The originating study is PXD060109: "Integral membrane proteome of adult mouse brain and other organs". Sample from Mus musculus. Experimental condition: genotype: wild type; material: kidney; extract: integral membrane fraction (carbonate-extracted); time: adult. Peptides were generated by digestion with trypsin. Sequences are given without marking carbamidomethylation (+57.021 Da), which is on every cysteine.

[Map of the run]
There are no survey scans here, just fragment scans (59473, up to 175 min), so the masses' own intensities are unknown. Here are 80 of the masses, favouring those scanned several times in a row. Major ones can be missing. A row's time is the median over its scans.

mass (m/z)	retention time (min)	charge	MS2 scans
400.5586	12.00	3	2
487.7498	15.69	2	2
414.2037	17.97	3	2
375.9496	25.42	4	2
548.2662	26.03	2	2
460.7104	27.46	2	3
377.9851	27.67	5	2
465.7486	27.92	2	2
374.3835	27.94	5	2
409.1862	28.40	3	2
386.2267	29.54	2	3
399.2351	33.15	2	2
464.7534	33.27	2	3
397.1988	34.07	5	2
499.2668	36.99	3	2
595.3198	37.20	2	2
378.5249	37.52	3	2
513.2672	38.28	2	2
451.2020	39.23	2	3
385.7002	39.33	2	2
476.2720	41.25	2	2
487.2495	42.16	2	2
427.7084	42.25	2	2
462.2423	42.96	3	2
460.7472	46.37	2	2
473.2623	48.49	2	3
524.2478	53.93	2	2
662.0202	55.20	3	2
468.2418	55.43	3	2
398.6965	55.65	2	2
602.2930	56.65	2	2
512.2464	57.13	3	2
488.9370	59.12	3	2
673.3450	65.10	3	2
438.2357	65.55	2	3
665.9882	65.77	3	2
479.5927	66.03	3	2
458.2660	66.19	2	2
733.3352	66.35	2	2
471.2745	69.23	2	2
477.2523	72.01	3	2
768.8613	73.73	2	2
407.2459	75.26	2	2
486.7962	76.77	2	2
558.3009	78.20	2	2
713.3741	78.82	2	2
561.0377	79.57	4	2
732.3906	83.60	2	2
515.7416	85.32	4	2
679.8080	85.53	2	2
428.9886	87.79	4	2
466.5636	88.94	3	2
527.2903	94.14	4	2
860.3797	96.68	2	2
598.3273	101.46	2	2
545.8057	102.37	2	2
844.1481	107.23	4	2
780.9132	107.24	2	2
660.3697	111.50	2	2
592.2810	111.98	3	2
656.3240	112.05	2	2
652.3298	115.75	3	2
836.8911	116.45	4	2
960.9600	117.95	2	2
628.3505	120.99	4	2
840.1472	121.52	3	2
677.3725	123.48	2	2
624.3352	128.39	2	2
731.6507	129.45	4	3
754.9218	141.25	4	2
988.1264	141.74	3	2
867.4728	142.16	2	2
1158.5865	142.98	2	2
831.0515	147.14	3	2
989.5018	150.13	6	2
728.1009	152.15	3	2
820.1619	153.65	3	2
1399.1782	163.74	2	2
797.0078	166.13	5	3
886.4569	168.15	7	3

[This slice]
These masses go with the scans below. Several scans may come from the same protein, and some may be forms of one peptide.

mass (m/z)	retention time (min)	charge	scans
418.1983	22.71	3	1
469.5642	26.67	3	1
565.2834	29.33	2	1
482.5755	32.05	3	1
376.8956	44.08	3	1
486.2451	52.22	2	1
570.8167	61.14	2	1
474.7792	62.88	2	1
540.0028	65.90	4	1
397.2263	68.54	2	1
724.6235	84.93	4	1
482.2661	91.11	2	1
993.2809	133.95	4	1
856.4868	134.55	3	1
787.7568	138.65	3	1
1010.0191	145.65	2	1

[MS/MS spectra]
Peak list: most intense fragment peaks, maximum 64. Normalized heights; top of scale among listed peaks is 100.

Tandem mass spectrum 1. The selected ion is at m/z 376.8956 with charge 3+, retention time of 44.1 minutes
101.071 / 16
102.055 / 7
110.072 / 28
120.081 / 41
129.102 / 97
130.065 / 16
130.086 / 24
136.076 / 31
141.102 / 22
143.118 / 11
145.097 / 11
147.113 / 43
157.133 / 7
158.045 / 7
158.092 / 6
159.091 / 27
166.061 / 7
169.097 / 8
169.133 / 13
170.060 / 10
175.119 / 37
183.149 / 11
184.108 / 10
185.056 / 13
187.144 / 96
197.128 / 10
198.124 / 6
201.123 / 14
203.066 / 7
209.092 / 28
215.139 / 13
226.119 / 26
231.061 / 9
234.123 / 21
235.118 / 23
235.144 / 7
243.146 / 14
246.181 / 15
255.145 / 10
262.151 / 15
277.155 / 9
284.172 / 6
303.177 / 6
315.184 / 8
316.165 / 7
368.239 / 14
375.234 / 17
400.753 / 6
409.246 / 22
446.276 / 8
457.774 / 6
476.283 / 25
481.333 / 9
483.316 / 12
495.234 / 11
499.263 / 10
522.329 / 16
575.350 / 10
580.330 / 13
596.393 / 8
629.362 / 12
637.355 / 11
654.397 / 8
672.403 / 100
Proposed peptides:
1. TLNKPVTLSR: almost certain
Interpreted peaks:
158.092	y1-NH3
175.119	y1
187.144	a2
197.128	b2-H2O
215.139	b2
262.151	y2
375.234	y3
400.753	y7 2+
457.774	y8 2+
476.283	y4
575.350	y5
654.397	y6-H2O
672.403	y6

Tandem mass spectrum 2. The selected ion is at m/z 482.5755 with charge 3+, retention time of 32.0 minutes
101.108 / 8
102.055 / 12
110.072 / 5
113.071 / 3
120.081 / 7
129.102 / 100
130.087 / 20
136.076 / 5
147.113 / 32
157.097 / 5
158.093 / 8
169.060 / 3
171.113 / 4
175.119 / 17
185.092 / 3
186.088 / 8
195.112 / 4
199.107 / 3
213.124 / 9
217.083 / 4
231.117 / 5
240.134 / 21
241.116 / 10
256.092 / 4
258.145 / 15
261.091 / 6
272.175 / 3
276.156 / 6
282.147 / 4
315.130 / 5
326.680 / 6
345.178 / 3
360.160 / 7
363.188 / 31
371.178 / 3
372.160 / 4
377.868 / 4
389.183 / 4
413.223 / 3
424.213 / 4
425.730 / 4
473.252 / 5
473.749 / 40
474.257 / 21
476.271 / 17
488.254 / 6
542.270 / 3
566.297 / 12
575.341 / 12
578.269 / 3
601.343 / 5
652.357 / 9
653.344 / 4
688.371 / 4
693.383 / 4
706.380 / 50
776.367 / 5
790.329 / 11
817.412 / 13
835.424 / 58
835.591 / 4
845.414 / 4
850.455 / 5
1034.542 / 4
Proposed peptides:
1. NAEPPSPTPAAHTR: highly likely
Interpreted peaks:
102.055	immonium E
110.072	immonium H
158.093	a2
169.060	b2-NH3
175.119	y1
186.088	b2
315.130	b3
326.680	y6 2+
377.868	y11 3+
413.223	y3
425.730	y8 2+
566.297	y11 2+
652.357	y6
776.367	b8-H2O
850.455	y8
1034.542	y10

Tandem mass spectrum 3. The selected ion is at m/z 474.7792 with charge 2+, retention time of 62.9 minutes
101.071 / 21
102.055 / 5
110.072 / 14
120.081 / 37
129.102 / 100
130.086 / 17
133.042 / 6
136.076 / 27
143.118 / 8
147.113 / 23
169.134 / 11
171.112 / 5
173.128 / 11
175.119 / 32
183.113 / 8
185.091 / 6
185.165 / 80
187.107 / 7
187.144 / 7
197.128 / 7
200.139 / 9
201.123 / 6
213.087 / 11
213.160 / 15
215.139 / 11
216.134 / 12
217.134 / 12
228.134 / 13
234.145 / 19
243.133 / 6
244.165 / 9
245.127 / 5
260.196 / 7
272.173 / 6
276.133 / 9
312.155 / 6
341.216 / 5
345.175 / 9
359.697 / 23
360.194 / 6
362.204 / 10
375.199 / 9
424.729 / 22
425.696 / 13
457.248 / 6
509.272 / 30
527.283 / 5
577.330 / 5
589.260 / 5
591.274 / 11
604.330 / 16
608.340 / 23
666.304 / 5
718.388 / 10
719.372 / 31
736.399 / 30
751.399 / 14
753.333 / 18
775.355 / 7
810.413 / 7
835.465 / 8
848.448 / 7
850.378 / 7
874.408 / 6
Proposed peptides:
1. LVQVFQSK: almost certain
Interpreted peaks:
101.071	immonium Q
120.081	immonium F
129.102	y1-H2O
130.086	y1-NH3
147.113	y1
185.165	a2
200.139	int(VQ-CO)
213.160	b2
216.134	y2-H2O
228.134	int(VQ)
234.145	y2
276.133	int(FQ)
341.216	b3
345.175	y3-NH3
359.697	y6-H2O 2+
360.194	y6-NH3 2+
362.204	y3
509.272	y4
608.340	y5
718.388	y6-H2O
719.372	y6-NH3
736.399	y6
835.465	y7

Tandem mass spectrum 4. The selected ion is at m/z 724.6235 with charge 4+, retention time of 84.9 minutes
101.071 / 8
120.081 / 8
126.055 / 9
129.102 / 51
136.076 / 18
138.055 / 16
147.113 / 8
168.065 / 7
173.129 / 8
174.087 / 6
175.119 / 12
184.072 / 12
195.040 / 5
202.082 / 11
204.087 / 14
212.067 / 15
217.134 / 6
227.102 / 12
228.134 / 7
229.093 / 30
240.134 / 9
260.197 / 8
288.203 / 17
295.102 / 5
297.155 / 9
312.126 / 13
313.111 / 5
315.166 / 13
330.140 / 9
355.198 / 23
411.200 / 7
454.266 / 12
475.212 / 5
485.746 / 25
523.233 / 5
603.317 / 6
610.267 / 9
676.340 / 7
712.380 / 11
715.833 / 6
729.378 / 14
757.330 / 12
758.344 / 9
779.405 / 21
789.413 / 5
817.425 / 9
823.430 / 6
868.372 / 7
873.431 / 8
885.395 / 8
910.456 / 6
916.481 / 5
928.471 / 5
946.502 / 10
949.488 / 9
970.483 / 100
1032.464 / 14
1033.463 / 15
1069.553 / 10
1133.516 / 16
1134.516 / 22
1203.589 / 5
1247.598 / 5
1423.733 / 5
Proposed peptides:
1. NNTVQALEKPDVYPEKVPGSPENELK: highly likely
Interpreted peaks:
101.071	immonium Q
129.102	y1-H2O
136.076	immonium Y
147.113	y1
212.067	b2-NH3
229.093	b2
260.197	y2
297.155	int(NTV-H2O)
313.111	b3-NH3
315.166	int(NTV)
330.140	b3
355.198	int(EKP)
411.200	b4-H2O
454.266	int(PEKV)
485.746	y9 2+
712.380	y13 2+
729.378	y6
873.431	y8
949.488	y17 2+
970.483	y9
1069.553	y10
1423.733	y13

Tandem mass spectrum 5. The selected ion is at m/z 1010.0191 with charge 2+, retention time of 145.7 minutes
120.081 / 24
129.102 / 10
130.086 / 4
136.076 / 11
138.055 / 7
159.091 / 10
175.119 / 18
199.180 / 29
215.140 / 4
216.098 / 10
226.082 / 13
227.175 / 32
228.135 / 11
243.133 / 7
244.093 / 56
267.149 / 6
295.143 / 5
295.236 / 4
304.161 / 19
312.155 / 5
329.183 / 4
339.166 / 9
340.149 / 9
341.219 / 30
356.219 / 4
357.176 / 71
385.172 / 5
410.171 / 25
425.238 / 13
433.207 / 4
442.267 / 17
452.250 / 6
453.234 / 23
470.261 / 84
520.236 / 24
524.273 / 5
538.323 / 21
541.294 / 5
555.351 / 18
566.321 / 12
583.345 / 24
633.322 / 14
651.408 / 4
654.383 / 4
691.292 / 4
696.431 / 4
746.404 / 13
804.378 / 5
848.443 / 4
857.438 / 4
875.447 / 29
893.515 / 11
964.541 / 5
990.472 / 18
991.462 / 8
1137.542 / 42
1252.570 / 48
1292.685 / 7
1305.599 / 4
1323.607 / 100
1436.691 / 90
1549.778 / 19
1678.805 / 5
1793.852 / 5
Proposed peptides:
1. LLNEIIADFDEIISEER: almost certain
Interpreted peaks:
120.081	immonium F
175.119	y1
199.180	a2
215.140	int(EI-CO)
216.098	int(NE-CO)
226.082	int(NE-H2O)
227.175	b2
228.135	int(LN)
243.133	int(EI)
244.093	int(NE)
304.161	y2
339.166	int(LNE-H2O)
341.219	b3
356.219	int(EII)
357.176	int(LNE)
433.207	y3
442.267	a4
452.250	b4-H2O
453.234	b4-NH3
470.261	b4
520.236	y4
555.351	a5
566.321	b5-NH3
583.345	b5
633.322	y5
696.431	b6
746.404	y6
857.438	y7-H2O
875.447	y7
990.472	y8
1137.542	y9
1252.570	y10
1305.599	y11-H2O
1323.607	y11
1436.691	y12
1549.778	y13
1678.805	y14

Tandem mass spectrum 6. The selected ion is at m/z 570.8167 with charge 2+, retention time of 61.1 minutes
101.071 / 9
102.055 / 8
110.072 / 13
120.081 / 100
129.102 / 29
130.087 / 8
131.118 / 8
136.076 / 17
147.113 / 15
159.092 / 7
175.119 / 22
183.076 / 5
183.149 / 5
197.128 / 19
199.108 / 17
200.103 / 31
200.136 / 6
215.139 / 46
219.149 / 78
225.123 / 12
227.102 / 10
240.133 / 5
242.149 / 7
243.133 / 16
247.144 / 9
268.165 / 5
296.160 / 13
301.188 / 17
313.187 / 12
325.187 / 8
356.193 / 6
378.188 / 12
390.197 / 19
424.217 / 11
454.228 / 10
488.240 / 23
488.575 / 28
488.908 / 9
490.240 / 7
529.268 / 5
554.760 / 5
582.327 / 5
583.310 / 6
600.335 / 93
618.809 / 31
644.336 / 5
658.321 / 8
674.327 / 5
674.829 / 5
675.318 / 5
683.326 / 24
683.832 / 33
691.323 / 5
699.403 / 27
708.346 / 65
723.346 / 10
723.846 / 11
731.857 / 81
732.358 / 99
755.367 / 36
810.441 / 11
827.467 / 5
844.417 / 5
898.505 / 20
Proposed peptides:
1. ELAQVPINEK: almost certain
Interpreted peaks:
101.071	immonium Q
102.055	a1
129.102	y1-H2O
130.087	y1-NH3
147.113	y1
215.139	a2
225.123	b2-H2O
243.133	b2
296.160	b3-H2O
313.187	int(LAQ)
325.187	int(QVP)
390.197	y3
424.217	b4-H2O
454.228	int(PINE)
582.327	y5-H2O
583.310	y5-NH3
600.335	y5
699.403	y6
810.441	y7-NH3
827.467	y7
898.505	y8

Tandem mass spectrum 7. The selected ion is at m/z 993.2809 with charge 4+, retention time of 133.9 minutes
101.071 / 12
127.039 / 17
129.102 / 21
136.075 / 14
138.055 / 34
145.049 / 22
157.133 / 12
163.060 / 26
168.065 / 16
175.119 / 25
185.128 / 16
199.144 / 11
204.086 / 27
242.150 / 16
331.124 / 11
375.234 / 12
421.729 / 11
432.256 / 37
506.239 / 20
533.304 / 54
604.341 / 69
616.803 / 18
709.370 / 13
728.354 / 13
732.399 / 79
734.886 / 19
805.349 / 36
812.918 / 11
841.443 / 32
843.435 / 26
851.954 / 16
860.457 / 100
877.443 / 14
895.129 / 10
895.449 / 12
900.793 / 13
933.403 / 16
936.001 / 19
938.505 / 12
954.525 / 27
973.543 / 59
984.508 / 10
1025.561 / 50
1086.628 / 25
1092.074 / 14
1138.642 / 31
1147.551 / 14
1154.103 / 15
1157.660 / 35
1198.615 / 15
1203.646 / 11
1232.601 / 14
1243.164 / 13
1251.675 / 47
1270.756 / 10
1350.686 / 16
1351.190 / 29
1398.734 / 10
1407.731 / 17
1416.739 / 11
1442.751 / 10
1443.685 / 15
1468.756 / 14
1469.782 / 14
Proposed peptides:
1. LKENDQILAINDTPLDQNISHQQAIALLQQATGSLR: highly likely
Interpreted peaks:
101.071	immonium Q
157.133	int(LA-CO)
175.119	y1
185.128	int(LA)
242.150	int(QI)
331.124	int(NDT)
375.234	y3
421.729	y8-H2O 2+
432.256	y4
533.304	y5
604.341	y6
728.354	b6
732.399	y7
734.886	b13 2+
841.443	b7
843.435	y8-NH3
860.457	y8
900.793	b24 3+
954.525	b8
973.543	y9
1025.561	b9
1086.628	y10
1138.642	b10
1157.660	y11
1243.164	y23-NH3 2+
1251.675	y23 2+
1270.756	y12
1350.686	b24 2+
1351.190	y25-NH3 2+
1407.731	y26-H2O 2+
1416.739	y26 2+
1442.751	b26 2+
1468.756	b13

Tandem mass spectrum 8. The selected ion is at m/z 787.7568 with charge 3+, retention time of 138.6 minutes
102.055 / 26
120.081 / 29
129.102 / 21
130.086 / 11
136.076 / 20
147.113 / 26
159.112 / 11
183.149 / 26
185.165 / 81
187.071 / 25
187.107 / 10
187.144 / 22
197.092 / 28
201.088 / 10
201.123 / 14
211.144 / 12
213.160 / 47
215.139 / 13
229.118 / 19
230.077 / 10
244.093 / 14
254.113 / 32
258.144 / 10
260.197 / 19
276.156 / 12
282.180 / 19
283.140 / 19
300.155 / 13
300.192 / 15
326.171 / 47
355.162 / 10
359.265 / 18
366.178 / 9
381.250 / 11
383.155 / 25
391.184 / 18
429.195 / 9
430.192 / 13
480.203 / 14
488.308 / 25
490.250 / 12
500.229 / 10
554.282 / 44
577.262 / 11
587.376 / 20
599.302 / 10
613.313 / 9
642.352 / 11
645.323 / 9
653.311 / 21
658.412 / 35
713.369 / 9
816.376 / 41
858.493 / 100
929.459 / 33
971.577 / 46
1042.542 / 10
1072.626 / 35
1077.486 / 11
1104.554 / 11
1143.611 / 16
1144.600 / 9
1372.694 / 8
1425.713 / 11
Proposed peptides:
1. LVSVNEFSLDNATLAEAVEVLK: almost certain
Interpreted peaks:
102.055	immonium E
120.081	immonium F
129.102	y1-H2O
130.086	y1-NH3
147.113	y1
159.112	int(VS-CO)
185.165	a2
187.107	int(VS)
187.144	int(TL-CO)
201.088	int(AE)
201.123	int(SL)
213.160	b2
215.139	int(TL)
229.118	int(LD)
230.077	int(DN)
244.093	int(NE)
260.197	y2
282.180	b3-H2O
300.155	int(EAV)
300.192	b3
359.265	y3
381.250	b4-H2O
429.195	int(EAVE)
430.192	int(SVNE)
488.308	y4
587.376	y5
642.352	b6
658.412	y6
858.493	y8
971.577	y9
1072.626	y10
1104.554	b10

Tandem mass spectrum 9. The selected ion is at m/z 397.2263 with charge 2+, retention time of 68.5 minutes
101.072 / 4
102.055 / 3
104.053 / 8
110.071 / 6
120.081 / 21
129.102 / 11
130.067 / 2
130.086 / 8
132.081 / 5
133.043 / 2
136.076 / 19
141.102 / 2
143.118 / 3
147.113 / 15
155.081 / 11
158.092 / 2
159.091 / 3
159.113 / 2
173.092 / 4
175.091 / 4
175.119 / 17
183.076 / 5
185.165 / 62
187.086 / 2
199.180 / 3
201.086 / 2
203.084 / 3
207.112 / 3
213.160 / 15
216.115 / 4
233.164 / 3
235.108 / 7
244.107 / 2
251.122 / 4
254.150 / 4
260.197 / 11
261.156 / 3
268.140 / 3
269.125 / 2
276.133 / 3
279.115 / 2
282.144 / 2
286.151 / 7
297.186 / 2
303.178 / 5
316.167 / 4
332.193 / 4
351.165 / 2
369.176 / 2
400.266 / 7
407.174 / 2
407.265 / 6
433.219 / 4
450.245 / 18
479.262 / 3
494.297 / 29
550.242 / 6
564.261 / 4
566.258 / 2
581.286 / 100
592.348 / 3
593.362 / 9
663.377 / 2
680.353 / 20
Proposed peptides:
1. EAVSFLK: almost certain
Interpreted peaks:
102.055	a1
120.081	immonium F
129.102	y1-H2O
130.086	y1-NH3
147.113	y1
173.092	a2
183.076	b2-H2O
201.086	b2
260.197	y2
282.144	b3-H2O
297.186	y5 2+
369.176	b4-H2O
407.265	y3
494.297	y4
593.362	y5
Another precursor seems to contribute: MALFAGGK (2+), giving b2 203.084, y3 261.156, b3 316.167, y4 332.193, y5 479.262, y6 592.348

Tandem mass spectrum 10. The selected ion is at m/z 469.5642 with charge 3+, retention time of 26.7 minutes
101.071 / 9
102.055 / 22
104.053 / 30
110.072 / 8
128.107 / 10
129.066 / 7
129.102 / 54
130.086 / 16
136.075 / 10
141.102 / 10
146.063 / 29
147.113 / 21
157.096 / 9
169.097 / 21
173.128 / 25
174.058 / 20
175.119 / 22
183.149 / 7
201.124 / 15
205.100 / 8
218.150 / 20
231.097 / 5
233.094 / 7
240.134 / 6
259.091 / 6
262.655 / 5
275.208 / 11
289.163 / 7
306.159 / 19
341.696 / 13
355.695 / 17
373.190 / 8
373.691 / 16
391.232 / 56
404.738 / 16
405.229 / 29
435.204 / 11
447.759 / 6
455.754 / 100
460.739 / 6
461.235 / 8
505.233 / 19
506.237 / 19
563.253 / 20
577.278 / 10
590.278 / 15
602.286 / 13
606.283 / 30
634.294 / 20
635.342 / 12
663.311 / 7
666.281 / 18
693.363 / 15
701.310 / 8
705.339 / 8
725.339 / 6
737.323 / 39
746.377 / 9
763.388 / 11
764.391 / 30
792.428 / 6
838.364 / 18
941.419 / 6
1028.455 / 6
Proposed peptides:
1. APIPSSEGNGQHGR: highly likely
Interpreted peaks:
101.071	immonium Q
102.055	immonium E
110.072	immonium H
141.102	a2
169.097	b2
175.119	y1
563.253	y11 2+
725.339	y7
941.419	y9
1028.455	y10

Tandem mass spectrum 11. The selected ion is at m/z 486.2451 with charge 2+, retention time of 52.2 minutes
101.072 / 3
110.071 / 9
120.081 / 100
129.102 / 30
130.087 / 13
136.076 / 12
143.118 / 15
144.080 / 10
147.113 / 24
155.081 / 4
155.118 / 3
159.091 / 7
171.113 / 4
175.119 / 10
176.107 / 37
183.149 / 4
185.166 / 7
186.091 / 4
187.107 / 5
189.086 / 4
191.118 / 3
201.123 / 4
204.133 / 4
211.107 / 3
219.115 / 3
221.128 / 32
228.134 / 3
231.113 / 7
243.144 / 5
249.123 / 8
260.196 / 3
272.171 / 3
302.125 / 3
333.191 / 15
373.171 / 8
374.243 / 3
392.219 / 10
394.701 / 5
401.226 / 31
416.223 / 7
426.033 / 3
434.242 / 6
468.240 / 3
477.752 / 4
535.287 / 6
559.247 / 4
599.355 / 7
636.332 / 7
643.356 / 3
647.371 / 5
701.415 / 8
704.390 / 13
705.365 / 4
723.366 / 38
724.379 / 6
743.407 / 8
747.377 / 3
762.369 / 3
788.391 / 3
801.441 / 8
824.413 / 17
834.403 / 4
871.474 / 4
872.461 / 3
Proposed peptides:
1. FTSTTTWK: almost certain
Interpreted peaks:
120.081	immonium F
129.102	y1-H2O
130.087	y1-NH3
147.113	y1
159.091	immonium W
189.086	int(TS)
221.128	a2
231.113	b2-H2O
249.123	b2
333.191	y2
434.242	y3
535.287	y4
636.332	y5
723.366	y6
824.413	y7

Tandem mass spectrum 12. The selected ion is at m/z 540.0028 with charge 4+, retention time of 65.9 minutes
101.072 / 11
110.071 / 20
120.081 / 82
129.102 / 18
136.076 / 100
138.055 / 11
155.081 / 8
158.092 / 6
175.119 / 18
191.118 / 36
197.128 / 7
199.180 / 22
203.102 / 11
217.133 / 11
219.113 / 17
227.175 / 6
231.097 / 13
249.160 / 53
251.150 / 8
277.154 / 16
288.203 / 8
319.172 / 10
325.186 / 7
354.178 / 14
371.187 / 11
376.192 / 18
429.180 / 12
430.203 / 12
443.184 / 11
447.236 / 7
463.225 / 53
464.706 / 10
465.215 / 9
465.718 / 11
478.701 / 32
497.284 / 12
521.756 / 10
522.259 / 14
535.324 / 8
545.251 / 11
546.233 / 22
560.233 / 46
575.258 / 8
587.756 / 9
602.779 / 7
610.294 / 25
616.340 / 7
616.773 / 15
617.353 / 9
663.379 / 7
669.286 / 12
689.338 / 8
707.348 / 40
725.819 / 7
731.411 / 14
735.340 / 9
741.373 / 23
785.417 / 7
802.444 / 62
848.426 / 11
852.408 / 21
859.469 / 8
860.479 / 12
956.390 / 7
Proposed peptides:
1. FAPDSSHHSHAYLPFSGGSR: highly likely
Interpreted peaks:
110.071	immonium H
120.081	immonium F
136.076	immonium Y
158.092	y1-NH3
175.119	y1
191.118	a2
219.113	b2
249.160	int(YL-CO)
277.154	int(YL)
319.172	y3
354.178	y7 2+
376.192	y4
463.225	y5
587.756	b11 2+
610.294	y6
669.286	b12 2+
689.338	y7-H2O
707.348	y7

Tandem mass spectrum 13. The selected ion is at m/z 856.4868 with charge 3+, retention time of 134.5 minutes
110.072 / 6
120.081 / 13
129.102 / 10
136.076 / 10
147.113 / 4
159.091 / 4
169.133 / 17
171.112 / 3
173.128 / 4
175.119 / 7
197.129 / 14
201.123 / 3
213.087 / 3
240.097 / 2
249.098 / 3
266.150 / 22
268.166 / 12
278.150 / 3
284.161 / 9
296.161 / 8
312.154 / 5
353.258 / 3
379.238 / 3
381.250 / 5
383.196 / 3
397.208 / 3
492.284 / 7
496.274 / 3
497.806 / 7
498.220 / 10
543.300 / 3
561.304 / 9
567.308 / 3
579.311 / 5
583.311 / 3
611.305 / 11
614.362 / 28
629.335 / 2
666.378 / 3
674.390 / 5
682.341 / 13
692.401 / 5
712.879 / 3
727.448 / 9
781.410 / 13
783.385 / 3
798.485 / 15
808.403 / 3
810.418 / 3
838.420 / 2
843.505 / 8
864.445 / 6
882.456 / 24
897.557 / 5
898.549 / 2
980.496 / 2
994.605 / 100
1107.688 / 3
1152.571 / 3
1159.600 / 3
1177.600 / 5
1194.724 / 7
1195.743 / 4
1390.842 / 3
Proposed peptides:
1. DPVGEIAVTPPTPVSLPVALPAVATR: almost certain
Interpreted peaks:
169.133	int(PV-CO)
171.112	int(AV)
173.128	int(VT-CO)
175.119	y1
197.129	int(PV)
201.123	int(VT)
213.087	b2
268.166	int(PVA)
278.150	int(TPP-H2O)
284.161	a3
296.161	int(TPP)
312.154	b3
381.250	int(LPVA)
383.196	int(PVGE)
397.208	int(TPPT)
492.284	int(PPTPV)
496.274	int(PVGEI)
497.806	y10 2+
498.220	b5
579.311	int(PPTPVS)
583.311	a6
611.305	b6
614.362	y6
682.341	b7
727.448	y7
781.410	b8
798.485	y8
843.505	y17 2+
864.445	b9-H2O
882.456	b9
897.557	y9
994.605	y10
1107.688	y11
1159.600	b12-H2O
1177.600	b12
1194.724	y12
1390.842	y14

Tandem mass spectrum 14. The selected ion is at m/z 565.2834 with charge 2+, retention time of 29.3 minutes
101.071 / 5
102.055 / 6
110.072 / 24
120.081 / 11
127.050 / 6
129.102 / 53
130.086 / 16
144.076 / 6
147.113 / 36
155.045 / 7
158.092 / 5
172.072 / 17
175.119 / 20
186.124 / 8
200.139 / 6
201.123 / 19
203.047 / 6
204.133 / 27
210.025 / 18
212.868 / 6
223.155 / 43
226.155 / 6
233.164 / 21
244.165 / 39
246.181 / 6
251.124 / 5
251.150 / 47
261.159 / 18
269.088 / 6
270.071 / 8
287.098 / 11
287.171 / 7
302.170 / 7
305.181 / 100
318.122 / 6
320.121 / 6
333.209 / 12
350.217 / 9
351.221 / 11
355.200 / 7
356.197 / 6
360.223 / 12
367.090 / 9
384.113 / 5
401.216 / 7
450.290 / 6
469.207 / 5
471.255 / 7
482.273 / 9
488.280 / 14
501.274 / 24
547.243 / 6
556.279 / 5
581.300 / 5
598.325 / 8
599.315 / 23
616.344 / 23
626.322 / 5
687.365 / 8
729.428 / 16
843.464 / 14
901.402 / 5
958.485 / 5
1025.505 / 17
Proposed peptides:
1. NGDNIQQNVK: almost certain
Interpreted peaks:
101.071	immonium Q
129.102	y1-H2O
130.086	y1-NH3
144.076	a2
147.113	y1
155.045	b2-NH3
172.072	b2
246.181	y2
269.088	b3-H2O
270.071	b3-NH3
287.098	b3
360.223	y3
384.113	b4-NH3
471.255	y4-NH3
488.280	y4
556.279	precursor-H2O 2+
599.315	y5-NH3
616.344	y5
729.428	y6
843.464	y7
958.485	y8

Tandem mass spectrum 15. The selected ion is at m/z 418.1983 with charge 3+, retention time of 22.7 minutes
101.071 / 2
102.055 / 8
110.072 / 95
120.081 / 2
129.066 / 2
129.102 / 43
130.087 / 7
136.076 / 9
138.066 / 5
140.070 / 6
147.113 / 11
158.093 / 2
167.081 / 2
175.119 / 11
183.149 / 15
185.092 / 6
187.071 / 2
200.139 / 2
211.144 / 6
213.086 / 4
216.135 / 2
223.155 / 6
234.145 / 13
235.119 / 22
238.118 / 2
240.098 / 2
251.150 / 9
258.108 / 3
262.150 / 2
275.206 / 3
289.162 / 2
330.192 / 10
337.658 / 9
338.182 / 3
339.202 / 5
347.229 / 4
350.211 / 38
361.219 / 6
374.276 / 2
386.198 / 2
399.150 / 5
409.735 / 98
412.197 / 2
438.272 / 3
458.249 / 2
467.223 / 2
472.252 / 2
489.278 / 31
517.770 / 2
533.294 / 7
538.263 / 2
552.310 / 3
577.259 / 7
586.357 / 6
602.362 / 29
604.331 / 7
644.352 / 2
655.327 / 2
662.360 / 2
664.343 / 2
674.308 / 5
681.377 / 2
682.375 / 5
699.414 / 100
Proposed peptides:
1. QAEKEEAEYR: highly likely
Interpreted peaks:
101.071	a1
102.055	immonium E
136.076	immonium Y
158.093	y1-NH3
175.119	y1
338.182	y2
412.197	precursor-H2O 3+
467.223	y3
538.263	y4
Another precursor seems to contribute: HPIQVSR (2+), giving b2 235.119, y2 262.150, y3 361.219, y4 489.278, y5 602.362, b6 662.360, y6 699.414

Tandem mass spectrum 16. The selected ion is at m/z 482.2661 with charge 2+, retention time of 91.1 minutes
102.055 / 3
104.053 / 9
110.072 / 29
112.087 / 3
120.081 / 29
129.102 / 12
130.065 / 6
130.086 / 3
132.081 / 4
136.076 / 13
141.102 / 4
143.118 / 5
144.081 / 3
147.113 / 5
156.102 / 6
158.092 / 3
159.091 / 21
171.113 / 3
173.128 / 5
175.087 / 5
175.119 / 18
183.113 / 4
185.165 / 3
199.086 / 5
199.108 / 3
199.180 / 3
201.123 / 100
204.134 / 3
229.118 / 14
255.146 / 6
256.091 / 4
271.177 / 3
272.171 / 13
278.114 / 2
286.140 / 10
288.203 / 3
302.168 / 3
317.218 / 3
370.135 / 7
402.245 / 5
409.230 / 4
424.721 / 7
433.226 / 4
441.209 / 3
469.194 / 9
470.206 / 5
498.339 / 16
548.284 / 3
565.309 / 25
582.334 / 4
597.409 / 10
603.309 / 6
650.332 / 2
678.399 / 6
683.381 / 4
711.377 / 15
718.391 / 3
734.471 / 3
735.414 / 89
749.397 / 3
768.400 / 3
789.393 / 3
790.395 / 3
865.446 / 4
Proposed peptides:
1. DIGLYNLR: almost certain
Interpreted peaks:
112.087	immonium R-NH3
136.076	immonium Y
143.118	int(IG-CO)
158.092	y1-NH3
171.113	int(IG)
175.119	y1
201.123	a2
229.118	b2
271.177	y2-NH3
278.114	int(YN)
286.140	b3
288.203	y2
402.245	y3
548.284	y4-NH3
565.309	y4
678.399	y5
718.391	y6-NH3
735.414	y6

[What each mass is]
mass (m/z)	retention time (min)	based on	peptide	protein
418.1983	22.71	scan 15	QAEKEEAEYR	Igf1r
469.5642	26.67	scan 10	APIPSSEGNGQHGR	Patj
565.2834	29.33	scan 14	NGDNIQQNVK	Pde8a
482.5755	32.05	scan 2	NAEPPSPTPAAHTR	Adcy6
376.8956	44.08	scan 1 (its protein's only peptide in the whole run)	TLNKPVTLSR	Lpar6 (rests on one peptide)
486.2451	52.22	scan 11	FTSTTTWK	Igf1r
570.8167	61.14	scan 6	ELAQVPINEK	Pde8a
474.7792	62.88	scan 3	LVQVFQSK	Adcy6
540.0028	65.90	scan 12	FAPDSSHHSHAYLPFSGGSR	Cyp4a14
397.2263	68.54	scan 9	EAVSFLK	Patj
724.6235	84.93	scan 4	NNTVQALEKPDVYPEKVPGSPENELK	Patj
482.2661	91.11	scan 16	DIGLYNLR	Igf1r
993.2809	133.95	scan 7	LKENDQILAINDTPLDQNISHQQAIALLQQATGSLR	Patj
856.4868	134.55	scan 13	DPVGEIAVTPPTPVSLPVALPAVATR	Patj
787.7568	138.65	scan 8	LVSVNEFSLDNATLAEAVEVLK	Patj
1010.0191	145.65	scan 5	LLNEIIADFDEIISEER	Adcy6

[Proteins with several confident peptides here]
- Scans 2, 3 and 5: 3 peptides of Adenylate cyclase type 6 (Adcy6, Q01341). These scans cover residues 48-61, 120-127 and 1004-1020 of its 1165 residues.
- Scans 4, 7, 8, 9, 10 and 13: 6 peptides of InaD-like protein (Patj, Q63ZW7). These scans cover residues 179-214, 327-352, 505-530, 621-627, 739-760 and 961-974 of its 1834 residues.
- Scans 6 and 14: 2 peptides of High affinity cAMP-specific and IBMX-insensitive 3',5'-cyclic phosphodiesterase 8A (Pde8a, O88502). These scans cover residues 255-264 and 292-301 of its 823 residues.
- Scans 11, 15 and 16: 3 peptides of Insulin-like growth factor 1 receptor (Igf1r, Q60751). These scans cover residues 127-134, 496-503 and 711-720 of its 1373 residues.